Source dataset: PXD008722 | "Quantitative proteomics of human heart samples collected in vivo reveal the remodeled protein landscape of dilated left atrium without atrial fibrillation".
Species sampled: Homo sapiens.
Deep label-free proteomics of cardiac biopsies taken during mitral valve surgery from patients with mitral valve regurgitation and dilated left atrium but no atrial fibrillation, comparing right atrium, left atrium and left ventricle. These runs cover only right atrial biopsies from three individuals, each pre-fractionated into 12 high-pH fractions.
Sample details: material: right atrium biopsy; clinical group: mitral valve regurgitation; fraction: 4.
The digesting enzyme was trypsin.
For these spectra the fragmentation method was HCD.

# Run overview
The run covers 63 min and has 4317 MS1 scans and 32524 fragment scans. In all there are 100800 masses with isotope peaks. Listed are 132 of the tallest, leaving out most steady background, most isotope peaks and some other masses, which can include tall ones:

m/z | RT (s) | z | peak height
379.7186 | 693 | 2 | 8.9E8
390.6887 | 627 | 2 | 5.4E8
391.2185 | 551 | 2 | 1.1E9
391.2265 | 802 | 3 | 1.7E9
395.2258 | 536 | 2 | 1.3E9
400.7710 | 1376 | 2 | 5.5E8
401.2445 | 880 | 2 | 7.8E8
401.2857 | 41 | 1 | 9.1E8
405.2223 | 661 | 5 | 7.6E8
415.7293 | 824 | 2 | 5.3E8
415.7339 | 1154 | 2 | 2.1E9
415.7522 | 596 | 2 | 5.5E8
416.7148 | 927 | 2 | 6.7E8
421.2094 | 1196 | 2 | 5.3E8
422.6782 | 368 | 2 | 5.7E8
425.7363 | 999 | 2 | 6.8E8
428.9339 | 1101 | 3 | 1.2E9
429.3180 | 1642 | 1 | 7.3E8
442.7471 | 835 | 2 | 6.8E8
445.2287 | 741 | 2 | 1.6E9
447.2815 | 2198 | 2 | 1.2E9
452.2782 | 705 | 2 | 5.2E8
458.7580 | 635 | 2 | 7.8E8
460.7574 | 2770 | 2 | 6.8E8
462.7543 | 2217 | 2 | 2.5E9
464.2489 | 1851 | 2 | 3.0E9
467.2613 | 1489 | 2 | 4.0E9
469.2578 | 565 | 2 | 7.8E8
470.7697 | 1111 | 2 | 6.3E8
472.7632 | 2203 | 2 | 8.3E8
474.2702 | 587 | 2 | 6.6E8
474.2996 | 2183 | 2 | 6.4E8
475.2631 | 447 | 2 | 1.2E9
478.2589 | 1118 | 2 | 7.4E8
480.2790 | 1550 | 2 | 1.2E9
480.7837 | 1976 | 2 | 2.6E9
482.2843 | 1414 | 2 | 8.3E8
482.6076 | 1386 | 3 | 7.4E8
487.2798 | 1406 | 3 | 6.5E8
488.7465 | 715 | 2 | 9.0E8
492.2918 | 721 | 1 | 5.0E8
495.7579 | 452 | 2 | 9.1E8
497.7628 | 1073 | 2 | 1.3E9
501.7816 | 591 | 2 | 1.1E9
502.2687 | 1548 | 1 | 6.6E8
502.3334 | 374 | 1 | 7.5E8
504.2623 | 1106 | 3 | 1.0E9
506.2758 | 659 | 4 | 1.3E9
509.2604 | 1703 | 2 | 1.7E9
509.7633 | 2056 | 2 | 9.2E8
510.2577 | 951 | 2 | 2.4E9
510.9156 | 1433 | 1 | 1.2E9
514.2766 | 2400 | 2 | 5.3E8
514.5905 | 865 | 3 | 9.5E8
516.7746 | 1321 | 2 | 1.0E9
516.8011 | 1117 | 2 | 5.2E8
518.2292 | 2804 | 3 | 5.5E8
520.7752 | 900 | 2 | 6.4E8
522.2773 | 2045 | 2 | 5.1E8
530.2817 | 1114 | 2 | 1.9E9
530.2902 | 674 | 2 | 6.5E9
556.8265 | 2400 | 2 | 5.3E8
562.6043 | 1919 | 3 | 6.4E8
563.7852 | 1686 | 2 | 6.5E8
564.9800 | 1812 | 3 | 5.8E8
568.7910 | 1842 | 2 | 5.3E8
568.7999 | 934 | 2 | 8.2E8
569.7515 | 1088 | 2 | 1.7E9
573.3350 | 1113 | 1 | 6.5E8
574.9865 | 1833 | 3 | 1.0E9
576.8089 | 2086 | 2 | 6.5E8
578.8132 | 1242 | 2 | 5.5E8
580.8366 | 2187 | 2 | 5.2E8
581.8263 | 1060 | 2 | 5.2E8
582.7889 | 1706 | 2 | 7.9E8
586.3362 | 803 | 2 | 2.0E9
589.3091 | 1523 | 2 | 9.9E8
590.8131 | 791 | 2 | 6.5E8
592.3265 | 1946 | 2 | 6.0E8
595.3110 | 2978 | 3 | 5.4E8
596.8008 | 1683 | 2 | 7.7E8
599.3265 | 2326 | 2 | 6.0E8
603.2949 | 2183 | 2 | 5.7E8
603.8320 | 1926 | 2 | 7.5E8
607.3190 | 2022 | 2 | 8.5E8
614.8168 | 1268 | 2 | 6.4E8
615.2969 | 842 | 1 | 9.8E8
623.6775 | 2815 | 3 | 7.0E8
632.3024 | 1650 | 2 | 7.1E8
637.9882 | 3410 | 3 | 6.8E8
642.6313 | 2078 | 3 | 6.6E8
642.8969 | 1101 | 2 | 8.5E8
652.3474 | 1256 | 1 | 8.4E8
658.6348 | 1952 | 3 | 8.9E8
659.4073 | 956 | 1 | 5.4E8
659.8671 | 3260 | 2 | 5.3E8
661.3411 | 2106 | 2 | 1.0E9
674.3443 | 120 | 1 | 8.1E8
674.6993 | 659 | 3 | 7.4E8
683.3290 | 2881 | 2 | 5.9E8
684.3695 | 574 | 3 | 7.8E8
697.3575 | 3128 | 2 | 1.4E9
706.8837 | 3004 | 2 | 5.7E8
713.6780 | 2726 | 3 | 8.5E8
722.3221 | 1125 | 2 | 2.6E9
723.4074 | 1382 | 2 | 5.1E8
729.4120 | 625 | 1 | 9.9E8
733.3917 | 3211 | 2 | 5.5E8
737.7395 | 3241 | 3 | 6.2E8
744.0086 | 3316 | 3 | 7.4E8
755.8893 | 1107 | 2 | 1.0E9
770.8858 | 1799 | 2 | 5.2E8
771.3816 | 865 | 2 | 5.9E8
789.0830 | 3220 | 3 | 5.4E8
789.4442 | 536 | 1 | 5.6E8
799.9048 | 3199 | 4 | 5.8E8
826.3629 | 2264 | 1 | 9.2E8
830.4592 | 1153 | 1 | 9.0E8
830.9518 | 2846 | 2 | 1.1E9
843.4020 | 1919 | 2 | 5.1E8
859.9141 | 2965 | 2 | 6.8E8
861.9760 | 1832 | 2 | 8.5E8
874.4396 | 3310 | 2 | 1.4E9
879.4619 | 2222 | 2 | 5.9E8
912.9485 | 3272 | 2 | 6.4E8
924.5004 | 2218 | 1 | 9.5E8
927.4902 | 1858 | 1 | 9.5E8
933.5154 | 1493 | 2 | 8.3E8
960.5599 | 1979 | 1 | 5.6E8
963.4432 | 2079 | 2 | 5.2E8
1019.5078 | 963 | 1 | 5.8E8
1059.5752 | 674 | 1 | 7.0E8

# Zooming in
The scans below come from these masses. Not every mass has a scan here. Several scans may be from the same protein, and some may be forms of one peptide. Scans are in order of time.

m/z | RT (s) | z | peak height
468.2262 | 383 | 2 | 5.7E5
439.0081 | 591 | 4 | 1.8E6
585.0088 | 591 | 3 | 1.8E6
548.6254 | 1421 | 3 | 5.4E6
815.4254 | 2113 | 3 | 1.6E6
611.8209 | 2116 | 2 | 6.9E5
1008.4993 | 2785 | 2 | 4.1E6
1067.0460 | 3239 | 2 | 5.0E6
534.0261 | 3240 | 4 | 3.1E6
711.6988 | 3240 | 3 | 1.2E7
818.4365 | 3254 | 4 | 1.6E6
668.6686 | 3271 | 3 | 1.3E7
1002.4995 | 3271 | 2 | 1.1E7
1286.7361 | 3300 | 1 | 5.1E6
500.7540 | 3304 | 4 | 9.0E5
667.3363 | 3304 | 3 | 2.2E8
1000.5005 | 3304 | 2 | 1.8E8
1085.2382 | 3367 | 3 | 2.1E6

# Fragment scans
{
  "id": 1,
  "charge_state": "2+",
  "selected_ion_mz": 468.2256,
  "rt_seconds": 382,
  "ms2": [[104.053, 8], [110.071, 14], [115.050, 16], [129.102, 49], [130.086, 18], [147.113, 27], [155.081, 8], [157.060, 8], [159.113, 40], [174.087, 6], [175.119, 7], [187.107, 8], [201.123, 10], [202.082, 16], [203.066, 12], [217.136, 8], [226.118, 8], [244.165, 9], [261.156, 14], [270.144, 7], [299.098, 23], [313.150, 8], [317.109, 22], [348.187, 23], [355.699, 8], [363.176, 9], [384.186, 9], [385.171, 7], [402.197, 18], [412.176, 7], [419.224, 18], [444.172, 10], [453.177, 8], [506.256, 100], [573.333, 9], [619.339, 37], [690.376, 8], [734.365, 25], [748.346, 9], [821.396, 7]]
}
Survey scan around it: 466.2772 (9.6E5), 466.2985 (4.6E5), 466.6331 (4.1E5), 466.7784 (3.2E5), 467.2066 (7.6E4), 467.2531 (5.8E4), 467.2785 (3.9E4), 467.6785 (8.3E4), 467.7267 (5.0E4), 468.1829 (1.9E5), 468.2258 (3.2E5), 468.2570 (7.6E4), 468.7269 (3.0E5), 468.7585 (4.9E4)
Annotated peaks: 147.113 [y1 +K]; 261.156 [y2 +N]; 348.187 [y3 +S]; 419.224 [y4 +A]; 506.256 [y5 +S]; 619.339 [y6 +I]; 734.365 [y7 +D]; 821.396 [y8 +S]; 115.050 [b2 +GG]; 202.082 [b3 +S]; 317.109 [b4 +D]; 129.102 [y1-H2O]; 130.086 [y1-NH3]; 402.197 [y4-NH3]; 299.098 [b4-H2O]; 174.087 [a3]; 201.123 [internal IS]; 203.066 [internal SD]
Call: GGSDISASNK - confident, 99%

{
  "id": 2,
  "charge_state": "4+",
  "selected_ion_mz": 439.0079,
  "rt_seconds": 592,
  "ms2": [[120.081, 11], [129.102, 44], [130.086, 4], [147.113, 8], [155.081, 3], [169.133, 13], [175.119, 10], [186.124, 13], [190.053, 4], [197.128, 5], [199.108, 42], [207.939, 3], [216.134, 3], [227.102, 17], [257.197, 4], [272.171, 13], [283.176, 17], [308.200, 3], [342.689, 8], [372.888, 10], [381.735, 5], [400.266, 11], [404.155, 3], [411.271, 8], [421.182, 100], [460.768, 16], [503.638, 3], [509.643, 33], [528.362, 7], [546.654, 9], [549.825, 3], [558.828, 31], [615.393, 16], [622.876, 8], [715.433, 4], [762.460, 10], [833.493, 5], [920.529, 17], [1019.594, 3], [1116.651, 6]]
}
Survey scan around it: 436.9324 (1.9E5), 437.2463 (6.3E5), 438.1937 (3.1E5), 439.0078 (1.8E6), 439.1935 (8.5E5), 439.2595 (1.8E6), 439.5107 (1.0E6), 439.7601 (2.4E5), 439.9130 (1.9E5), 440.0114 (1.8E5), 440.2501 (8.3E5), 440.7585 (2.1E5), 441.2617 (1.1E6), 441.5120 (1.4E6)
Annotated peaks: 175.119 [y1 +R]; 272.171 [y2 +P]; 400.266 [y3 +K]; 528.362 [y4 +K]; 615.393 [y5 +S]; 308.200 [y5^2]; 762.460 [y6 +F]; 381.735 [y6^2]; 1019.594 [y9 +VSA]; 1116.651 [y10 +P]; 558.828 [y10^2]; 372.888 [y10^3]; 622.876 [y11^2 +K]; 715.433 [y13^2 +GK]; 509.643 [y14^3 +P]; 227.102 [b2 +PE]; 833.493 [b8]; 460.768 [b9^2 +S]; 549.825 [y10-H2O^2]; 199.108 [a2]; 155.081 [internal PG]; 169.133 [internal PV-CO]; 186.124 [internal GK]; 197.128 [internal PV]; 216.134 [internal SK]; 257.197 [internal KK]; 283.176 [internal PGK]; 411.271 [internal PGKK]; 120.081 [immonium F]
Call: PEPGKKPVSAFSKKPR - confident, 99%

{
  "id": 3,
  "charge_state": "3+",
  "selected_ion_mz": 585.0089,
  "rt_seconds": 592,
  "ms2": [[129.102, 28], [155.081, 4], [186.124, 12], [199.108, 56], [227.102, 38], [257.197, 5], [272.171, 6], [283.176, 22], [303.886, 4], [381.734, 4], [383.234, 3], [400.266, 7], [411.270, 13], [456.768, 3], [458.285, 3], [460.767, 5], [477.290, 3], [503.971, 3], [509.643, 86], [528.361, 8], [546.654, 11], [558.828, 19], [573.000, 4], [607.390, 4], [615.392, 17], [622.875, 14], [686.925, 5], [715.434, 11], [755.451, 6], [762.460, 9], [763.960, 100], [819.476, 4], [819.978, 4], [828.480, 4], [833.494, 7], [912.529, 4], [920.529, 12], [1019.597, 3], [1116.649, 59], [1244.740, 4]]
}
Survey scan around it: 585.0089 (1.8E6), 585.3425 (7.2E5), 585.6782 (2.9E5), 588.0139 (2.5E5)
The same neutral mass as scan 2, in a different charge state and at about the same time. The peaks in common include scan 2's y6, y6^2, y9, y10, y10^2, y11^2, y13^2 and y14^3.
Annotated peaks: 272.171 [y2 +PR]; 400.266 [y3 +K]; 528.361 [y4 +K]; 615.392 [y5 +S]; 762.460 [y6 +F]; 381.734 [y6^2]; 1019.597 [y9 +VSA]; 1116.649 [y10 +P]; 558.828 [y10^2]; 1244.740 [y11 +K]; 622.875 [y11^2]; 686.925 [y12^2 +K]; 715.434 [y13^2 +G]; 477.290 [y13^3]; 763.960 [y14^2 +P]; 509.643 [y14^3]; 828.480 [y15^2 +E]; 227.102 [b2 +PE]; 833.494 [b8]; 460.767 [b9^2 +S]; 755.451 [y14-NH3^2]; 819.476 [y15-H2O^2]; 199.108 [a2]; 155.081 [internal PG]; 186.124 [internal GK]; 257.197 [internal KK]; 283.176 [internal PGK]; 411.270 [internal PGKK]; 607.390 [internal PGKKPV]; 819.978 [y15-H2O^2 M+1]
Call: PEPGKKPVSAFSKKPR - confident, 99%

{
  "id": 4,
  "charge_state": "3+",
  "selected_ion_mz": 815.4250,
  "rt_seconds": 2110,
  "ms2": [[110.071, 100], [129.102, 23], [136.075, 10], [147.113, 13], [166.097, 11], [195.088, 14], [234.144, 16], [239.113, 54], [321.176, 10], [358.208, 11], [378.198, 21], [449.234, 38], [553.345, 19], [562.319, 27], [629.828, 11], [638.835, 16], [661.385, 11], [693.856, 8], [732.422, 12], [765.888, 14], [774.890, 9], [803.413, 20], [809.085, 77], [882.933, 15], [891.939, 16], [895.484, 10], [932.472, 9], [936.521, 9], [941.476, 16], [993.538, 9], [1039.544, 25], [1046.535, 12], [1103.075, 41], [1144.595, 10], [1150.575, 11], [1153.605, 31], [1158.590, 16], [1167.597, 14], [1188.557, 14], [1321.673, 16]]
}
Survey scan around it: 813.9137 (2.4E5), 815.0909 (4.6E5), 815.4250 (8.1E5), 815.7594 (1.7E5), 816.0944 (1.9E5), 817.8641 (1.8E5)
Annotated peaks: 147.113 [y1 +K]; 234.144 [y2 +S]; 321.176 [y3 +S]; 378.198 [y4 +G]; 449.234 [y5 +A]; 562.319 [y6 +I]; 661.385 [y7 +V]; 732.422 [y8 +A]; 895.484 [y9 +Y]; 1039.544 [y11 +GS]; 1167.597 [y12 +Q]; 1046.535 [y21^2]; 1103.075 [y22^2 +L]; 1153.605 [y23^2 +T]; 239.113 [b2 +HT]; 936.521 [b8]; 993.538 [b9 +G]; 638.835 [b12^2 +PAD]; 774.890 [b15^2 +QGS]; 891.939 [b17^2 +YA]; 941.476 [b18^2 +V]; 129.102 [y1-H2O]; 1150.575 [y12-NH3]; 629.828 [b12-H2O^2]; 693.856 [b13-H2O^2]; 765.888 [b15-H2O^2]; 882.933 [b17-H2O^2]; 932.472 [b18-H2O^2]; 809.085 [precursor-H2O^3]; 110.071 [immonium H]; 136.075 [immonium Y]
Call: HTLTVREVGPADQGSYAVIAGSSK with an M+1 precursor - confident, 99%

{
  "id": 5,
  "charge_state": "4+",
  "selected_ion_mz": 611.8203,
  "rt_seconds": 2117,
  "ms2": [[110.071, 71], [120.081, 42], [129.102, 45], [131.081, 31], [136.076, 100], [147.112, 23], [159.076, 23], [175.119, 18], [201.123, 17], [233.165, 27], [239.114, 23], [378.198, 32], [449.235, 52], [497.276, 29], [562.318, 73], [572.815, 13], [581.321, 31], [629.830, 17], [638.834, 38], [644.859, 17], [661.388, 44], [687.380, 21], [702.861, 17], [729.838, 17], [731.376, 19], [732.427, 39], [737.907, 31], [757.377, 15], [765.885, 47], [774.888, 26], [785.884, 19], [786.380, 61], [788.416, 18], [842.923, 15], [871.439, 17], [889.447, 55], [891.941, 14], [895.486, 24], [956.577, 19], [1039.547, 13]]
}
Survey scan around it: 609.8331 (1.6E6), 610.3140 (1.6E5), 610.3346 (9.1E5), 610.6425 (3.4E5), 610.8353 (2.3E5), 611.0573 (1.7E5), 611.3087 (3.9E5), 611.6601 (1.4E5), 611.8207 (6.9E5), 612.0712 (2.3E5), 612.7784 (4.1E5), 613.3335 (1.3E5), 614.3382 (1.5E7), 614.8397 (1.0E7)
Annotated peaks: 147.112 [y1 +K]; 378.198 [y4 +GSS]; 449.235 [y5 +A]; 562.318 [y6 +I]; 661.388 [y7 +V]; 732.427 [y8 +A]; 895.486 [y9 +Y]; 1039.547 [y11 +GS]; 239.114 [b2 +HT]; 497.276 [b9^2]; 581.321 [b11^2 +PA]; 638.834 [b12^2 +D]; 702.861 [b13^2 +Q]; 731.376 [b14^2 +G]; 774.888 [b15^2 +S]; 891.941 [b17^2 +YA]; 129.102 [y1-H2O]; 629.830 [b12-H2O^2]; 765.885 [b15-H2O^2]; 201.123 [internal TV]; 110.071 [immonium H]; 136.076 [immonium Y]
Call: HTLTVREVGPADQGSYAVIAGSSK with an M+1 precursor - confident, 99%

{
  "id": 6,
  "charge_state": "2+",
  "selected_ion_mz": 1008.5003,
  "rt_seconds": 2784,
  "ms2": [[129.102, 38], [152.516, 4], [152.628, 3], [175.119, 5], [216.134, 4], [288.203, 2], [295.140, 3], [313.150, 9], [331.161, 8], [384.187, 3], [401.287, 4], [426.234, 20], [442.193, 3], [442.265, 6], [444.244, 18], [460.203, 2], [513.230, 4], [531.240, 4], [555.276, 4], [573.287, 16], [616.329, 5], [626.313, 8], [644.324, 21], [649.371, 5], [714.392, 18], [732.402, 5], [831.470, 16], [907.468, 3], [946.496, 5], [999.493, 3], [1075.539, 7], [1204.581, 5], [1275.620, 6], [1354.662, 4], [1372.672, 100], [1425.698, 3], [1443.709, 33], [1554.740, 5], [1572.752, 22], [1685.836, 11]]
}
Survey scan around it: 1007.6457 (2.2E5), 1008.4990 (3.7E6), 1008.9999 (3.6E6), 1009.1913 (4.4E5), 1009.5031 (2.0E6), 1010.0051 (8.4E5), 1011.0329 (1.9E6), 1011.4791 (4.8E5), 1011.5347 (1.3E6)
Annotated peaks: 175.119 [y1 +R]; 288.203 [y2 +L]; 401.287 [y3 +I]; 732.402 [y5 +W(ox)E]; 831.470 [y6 +V]; 946.496 [y7 +D]; 1075.539 [y8 +E]; 1204.581 [y9 +E]; 1275.620 [y10 +A]; 1372.672 [y11 +P]; 1443.709 [y12 +A]; 1572.752 [y13 +E]; 1685.836 [y14 +L]; 907.468 [y15^2 +K]; 331.161 [b3 +DSK]; 444.244 [b4 +L]; 573.287 [b5 +E]; 644.324 [b6 +A]; 714.392 [y5-H2O]; 1354.662 [y11-H2O]; 1425.698 [y12-H2O]; 1554.740 [y13-H2O]; 313.150 [b3-H2O]; 426.234 [b4-H2O]; 555.276 [b5-H2O]; 626.313 [b6-H2O]; 616.329 [a6]; 999.493 [precursor-H2O^2]; 216.134 [internal SK]; 442.265 [internal KLEA]
Call: DSKLEAPAEEDVW(ox)EILR - likely, 75%

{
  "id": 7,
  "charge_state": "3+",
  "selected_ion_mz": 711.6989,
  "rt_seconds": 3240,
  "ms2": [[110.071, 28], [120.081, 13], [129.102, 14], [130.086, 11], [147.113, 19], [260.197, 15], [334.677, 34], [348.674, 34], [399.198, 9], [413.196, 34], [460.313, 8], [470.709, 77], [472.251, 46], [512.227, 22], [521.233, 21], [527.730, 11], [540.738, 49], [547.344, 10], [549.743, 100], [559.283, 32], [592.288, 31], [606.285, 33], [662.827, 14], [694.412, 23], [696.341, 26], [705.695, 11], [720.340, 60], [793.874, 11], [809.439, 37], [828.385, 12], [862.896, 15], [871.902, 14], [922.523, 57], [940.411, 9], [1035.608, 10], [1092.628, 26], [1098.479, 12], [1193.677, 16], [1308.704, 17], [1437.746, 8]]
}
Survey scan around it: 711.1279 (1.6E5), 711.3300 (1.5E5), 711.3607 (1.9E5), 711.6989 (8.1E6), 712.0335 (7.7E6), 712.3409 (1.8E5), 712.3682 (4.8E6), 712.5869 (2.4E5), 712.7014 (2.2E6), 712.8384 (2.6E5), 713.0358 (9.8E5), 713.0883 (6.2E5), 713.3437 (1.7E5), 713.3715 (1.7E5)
Annotated peaks: 147.113 [y1 +K]; 260.197 [y2 +L]; 460.313 [y4 +SL]; 547.344 [y5 +S]; 694.412 [y6 +F]; 809.439 [y7 +D]; 922.523 [y8 +L]; 1035.608 [y9 +I]; 1092.628 [y10 +G]; 1193.677 [y11 +T]; 1308.704 [y12 +D]; 1437.746 [y13 +E]; 472.251 [b4]; 559.283 [b5 +S]; 696.341 [b6 +H]; 348.674 [b6^2]; 413.196 [b7^2 +E]; 940.411 [b8 +D]; 470.709 [b8^2]; 521.233 [b9^2 +T]; 1098.479 [b10 +G]; 549.743 [b10^2]; 606.285 [b11^2 +I]; 662.827 [b12^2 +L]; 720.340 [b13^2 +D]; 793.874 [b14^2 +F]; 129.102 [y1-H2O]; 130.086 [y1-NH3]; 512.227 [b9-H2O^2]; 540.738 [b10-H2O^2]; 828.385 [b15-H2O^2]; 871.902 [b16-H2O^2]; 705.695 [precursor-H2O^3]; 110.071 [immonium H]; 120.081 [immonium F]
Call: RISDSHEDTGILDFSSLLK - confident, 99%

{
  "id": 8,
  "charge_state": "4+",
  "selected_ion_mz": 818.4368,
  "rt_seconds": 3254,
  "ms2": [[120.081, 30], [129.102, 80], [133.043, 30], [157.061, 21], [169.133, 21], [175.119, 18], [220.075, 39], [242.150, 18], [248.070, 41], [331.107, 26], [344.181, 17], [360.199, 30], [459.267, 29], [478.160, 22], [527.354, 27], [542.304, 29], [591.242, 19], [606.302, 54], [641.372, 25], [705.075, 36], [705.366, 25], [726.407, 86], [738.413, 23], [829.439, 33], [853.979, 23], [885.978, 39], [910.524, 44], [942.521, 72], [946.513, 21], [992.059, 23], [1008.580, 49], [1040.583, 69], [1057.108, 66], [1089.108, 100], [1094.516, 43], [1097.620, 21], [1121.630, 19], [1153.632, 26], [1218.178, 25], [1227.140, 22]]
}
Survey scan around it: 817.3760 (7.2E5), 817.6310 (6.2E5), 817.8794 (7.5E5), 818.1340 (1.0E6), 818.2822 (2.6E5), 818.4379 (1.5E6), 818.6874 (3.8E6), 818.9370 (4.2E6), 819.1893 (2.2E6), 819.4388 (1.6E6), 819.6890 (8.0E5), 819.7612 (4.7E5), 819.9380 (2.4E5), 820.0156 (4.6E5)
Annotated peaks: 175.119 [y1 +R]; 360.199 [y3 +GQ]; 459.267 [y4 +V]; 606.302 [y5 +M(ox)]; 705.366 [y6 +V]; 946.513 [y8 +QL]; 829.439 [y14^2]; 885.978 [y15^2 +I]; 942.521 [y16^2 +L]; 992.059 [y17^2 +V]; 1040.583 [y18^2 +P]; 1089.108 [y19^2 +P]; 726.407 [y19^3]; 1153.632 [y20^2 +E]; 248.070 [b2 +C(cam)S]; 478.160 [b4 +TE]; 591.242 [b5 +L]; 1094.516 [b9]; 1227.140 [b21^2]; 542.304 [y5-CH4SO]; 641.372 [y6-CH4SO]; 853.979 [y15-CH4SO^2]; 910.524 [y16-CH4SO^2]; 1008.580 [y18-CH4SO^2]; 1057.108 [y19-CH4SO^2]; 1121.630 [y20-CH4SO^2]; 331.107 [b3-H2O]; 133.043 [a1]; 220.075 [a2]; 242.150 [internal QL]; 344.181 [internal TEL]; 120.081 [immonium F]
Call: C(cam)STELFVKEPPVLITRPLEDQLVM(ox)VGQR - confident, 99%

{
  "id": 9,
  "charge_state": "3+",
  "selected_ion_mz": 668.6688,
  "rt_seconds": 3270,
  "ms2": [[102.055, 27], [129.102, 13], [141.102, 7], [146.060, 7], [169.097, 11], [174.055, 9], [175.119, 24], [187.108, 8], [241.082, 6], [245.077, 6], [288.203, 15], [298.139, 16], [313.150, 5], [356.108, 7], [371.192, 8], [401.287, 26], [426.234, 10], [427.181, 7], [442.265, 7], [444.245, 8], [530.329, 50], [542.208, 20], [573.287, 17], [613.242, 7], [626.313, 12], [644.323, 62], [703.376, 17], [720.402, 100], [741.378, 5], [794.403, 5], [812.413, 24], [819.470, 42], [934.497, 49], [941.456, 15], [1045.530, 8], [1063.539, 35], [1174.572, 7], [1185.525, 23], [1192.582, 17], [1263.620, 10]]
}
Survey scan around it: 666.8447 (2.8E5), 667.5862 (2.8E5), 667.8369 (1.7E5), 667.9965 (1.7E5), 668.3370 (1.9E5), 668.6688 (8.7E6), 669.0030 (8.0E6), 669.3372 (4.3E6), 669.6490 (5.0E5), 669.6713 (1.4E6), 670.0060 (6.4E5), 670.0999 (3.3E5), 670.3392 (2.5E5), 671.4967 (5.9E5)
Annotated peaks: 175.119 [y1 +R]; 288.203 [y2 +L]; 401.287 [y3 +I]; 530.329 [y4 +E]; 720.402 [y5 +W(kyn)]; 819.470 [y6 +V]; 934.497 [y7 +D]; 1063.539 [y8 +E]; 1192.582 [y9 +E]; 1263.620 [y10 +A]; 444.245 [b4]; 573.287 [b5 +E]; 644.323 [b6 +A]; 741.378 [b7 +P]; 371.192 [b7^2]; 812.413 [b8 +A]; 941.456 [b9 +E]; 1185.525 [b11 +ED]; 703.376 [y5-NH3]; 1045.530 [y8-H2O]; 1174.572 [y9-H2O]; 313.150 [b3-H2O]; 426.234 [b4-H2O]; 626.313 [b6-H2O]; 794.403 [b8-H2O]; 141.102 [internal AP-CO]; 169.097 [internal AP]; 245.077 [internal ED]; 298.139 [internal EAP]; 427.181 [internal PAEE]; 442.265 [internal KLEA]; 542.208 [internal PAEED]; 102.055 [immonium E]
Call: DSKLEAPAEEDVW(kyn)EILR - probable, 90%

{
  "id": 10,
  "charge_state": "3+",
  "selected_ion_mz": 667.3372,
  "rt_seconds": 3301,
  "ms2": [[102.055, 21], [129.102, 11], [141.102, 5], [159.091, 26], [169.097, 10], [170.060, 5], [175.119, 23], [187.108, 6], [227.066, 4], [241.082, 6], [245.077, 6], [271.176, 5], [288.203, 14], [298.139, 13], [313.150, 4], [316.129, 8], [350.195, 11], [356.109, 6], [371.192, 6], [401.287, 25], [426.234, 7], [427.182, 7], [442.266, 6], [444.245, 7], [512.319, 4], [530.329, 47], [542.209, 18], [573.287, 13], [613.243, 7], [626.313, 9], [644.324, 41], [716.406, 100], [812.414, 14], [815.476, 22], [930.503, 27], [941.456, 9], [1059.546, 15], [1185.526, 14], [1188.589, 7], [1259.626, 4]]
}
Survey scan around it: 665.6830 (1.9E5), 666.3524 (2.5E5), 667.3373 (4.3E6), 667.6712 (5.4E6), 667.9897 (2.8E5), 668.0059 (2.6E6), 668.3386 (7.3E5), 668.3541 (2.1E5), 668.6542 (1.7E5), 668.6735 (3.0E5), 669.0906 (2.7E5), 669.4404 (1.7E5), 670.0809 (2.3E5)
Against scan 9, this peptide measures about 3.99 Da lighter. The peaks in common include that scan's b7^2, b8, b9, b11, y1, y2, y3 and y4. Moved by the same mass: that scan's y5 to 716.406, y6 to 815.476, y7 to 930.503, y8 to 1059.546, y9 to 1188.589.
Annotated peaks: 175.119 [y1 +R]; 288.203 [y2 +L]; 401.287 [y3 +I]; 530.329 [y4 +E]; 716.406 [y5 +W]; 815.476 [y6 +V]; 930.503 [y7 +D]; 1059.546 [y8 +E]; 1188.589 [y9 +E]; 1259.626 [y10 +A]; 444.245 [b4]; 573.287 [b5 +E]; 644.324 [b6 +A]; 371.192 [b7^2 +P]; 812.414 [b8 +A]; 941.456 [b9 +E]; 1185.526 [b11 +ED]; 271.176 [y2-NH3]; 512.319 [y4-H2O]; 350.195 [y5-NH3^2]; 313.150 [b3-H2O]; 426.234 [b4-H2O]; 626.313 [b6-H2O]; 141.102 [internal AP-CO]; 169.097 [internal AP]; 227.066 [internal ED-H2O]; 245.077 [internal ED]; 298.139 [internal EAP]; 316.129 [internal WE]; 427.182 [internal PAEE]; 442.266 [internal KLEA]; 542.209 [internal PAEED]; 102.055 [immonium E]; 159.091 [immonium W]
Call: DSKLEAPAEEDVWEILR - confident, 99%

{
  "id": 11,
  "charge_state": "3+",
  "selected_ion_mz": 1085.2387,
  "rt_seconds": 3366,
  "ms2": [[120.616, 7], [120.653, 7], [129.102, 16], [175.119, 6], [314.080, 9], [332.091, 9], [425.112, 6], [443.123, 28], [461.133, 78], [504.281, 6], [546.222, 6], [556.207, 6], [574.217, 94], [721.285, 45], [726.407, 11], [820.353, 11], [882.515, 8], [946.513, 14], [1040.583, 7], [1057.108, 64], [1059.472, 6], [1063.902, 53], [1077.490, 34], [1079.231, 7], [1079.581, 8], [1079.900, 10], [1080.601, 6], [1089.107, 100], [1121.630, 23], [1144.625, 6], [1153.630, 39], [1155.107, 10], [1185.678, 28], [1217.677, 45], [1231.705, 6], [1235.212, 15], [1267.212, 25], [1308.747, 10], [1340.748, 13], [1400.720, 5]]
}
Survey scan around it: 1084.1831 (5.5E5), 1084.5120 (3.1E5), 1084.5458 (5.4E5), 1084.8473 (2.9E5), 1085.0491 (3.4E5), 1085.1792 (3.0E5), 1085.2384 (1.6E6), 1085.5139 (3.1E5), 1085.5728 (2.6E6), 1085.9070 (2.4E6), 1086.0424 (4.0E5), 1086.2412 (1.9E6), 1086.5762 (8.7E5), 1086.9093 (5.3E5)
Annotated peaks: 175.119 [y1 +R]; 946.513 [y8]; 1400.720 [y12]; 1040.583 [y18^2]; 1089.107 [y19^2 +P]; 1153.630 [y20^2 +E]; 1217.677 [y21^2 +K]; 1267.212 [y22^2 +V]; 1340.748 [y23^2 +F]; 332.091 [b3 +C(pyrocam)ST]; 461.133 [b4 +E]; 574.217 [b5 +L]; 721.285 [b6 +F]; 820.353 [b7 +V]; 1077.490 [b9 +KE]; 882.515 [y8-CH4SO]; 1057.108 [y19-CH4SO^2]; 1080.601 [y19-NH3^2]; 1121.630 [y20-CH4SO^2]; 1144.625 [y20-H2O^2]; 1185.678 [y21-CH4SO^2]; 1235.212 [y22-CH4SO^2]; 1308.747 [y23-CH4SO^2]; 314.080 [b3-H2O]; 443.123 [b4-H2O]; 556.207 [b5-H2O]; 1059.472 [b9-H2O]; 546.222 [a5]; 1063.902 [precursor-CH4SO^3]; 1079.231 [precursor-H2O^3]; 504.281 [internal FVKE]
Call: C(pyrocam)STELFVKEPPVLITRPLEDQLVM(ox)VGQR - possible, 40%

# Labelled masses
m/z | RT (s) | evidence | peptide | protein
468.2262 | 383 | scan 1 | GGSDISASNK | MYBPC3
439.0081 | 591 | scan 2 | PEPGKKPVSAFSKKPR | MYBPC3
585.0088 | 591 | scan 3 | PEPGKKPVSAFSKKPR | MYBPC3
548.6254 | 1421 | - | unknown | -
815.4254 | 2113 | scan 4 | HTLTVREVGPADQGSYAVIAGSSK with an M+1 precursor | MYBPC3
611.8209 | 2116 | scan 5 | HTLTVREVGPADQGSYAVIAGSSK with an M+1 precursor | MYBPC3
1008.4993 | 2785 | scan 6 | DSKLEAPAEEDVW(ox)EILR (uncertain) | MYBPC3, if the peptide is right
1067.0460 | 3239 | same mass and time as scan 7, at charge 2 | RISDSHEDTGILDFSSLLK | MYBPC3
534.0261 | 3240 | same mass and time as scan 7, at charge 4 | RISDSHEDTGILDFSSLLK | MYBPC3
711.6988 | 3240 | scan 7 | RISDSHEDTGILDFSSLLK | MYBPC3
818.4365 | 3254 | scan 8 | C(cam)STELFVKEPPVLITRPLEDQLVM(ox)VGQR | MYBPC3
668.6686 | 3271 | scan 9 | DSKLEAPAEEDVW(kyn)EILR | MYBPC3
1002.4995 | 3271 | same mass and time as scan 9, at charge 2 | DSKLEAPAEEDVW(kyn)EILR | MYBPC3
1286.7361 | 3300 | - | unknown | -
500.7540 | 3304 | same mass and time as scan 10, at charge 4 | DSKLEAPAEEDVWEILR | MYBPC3
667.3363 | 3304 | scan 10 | DSKLEAPAEEDVWEILR | MYBPC3
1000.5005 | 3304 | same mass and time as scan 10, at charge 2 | DSKLEAPAEEDVWEILR | MYBPC3
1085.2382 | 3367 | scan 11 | C(pyrocam)STELFVKEPPVLITRPLEDQLVM(ox)VGQR (only a guess) | MYBPC3, if the peptide is right

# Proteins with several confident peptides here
- Scans 1, 2, 3, 4, 5, 7, 8, 9 and 10: 6 peptides of Myosin-binding protein C, cardiac-type (MYBPC3, Q14896). These scans cover residues 2-17, 45-54, 64-87, 282-300, 310-326 and 443-470 of its 1274 residues. Scans 6 and 11 may belong here too.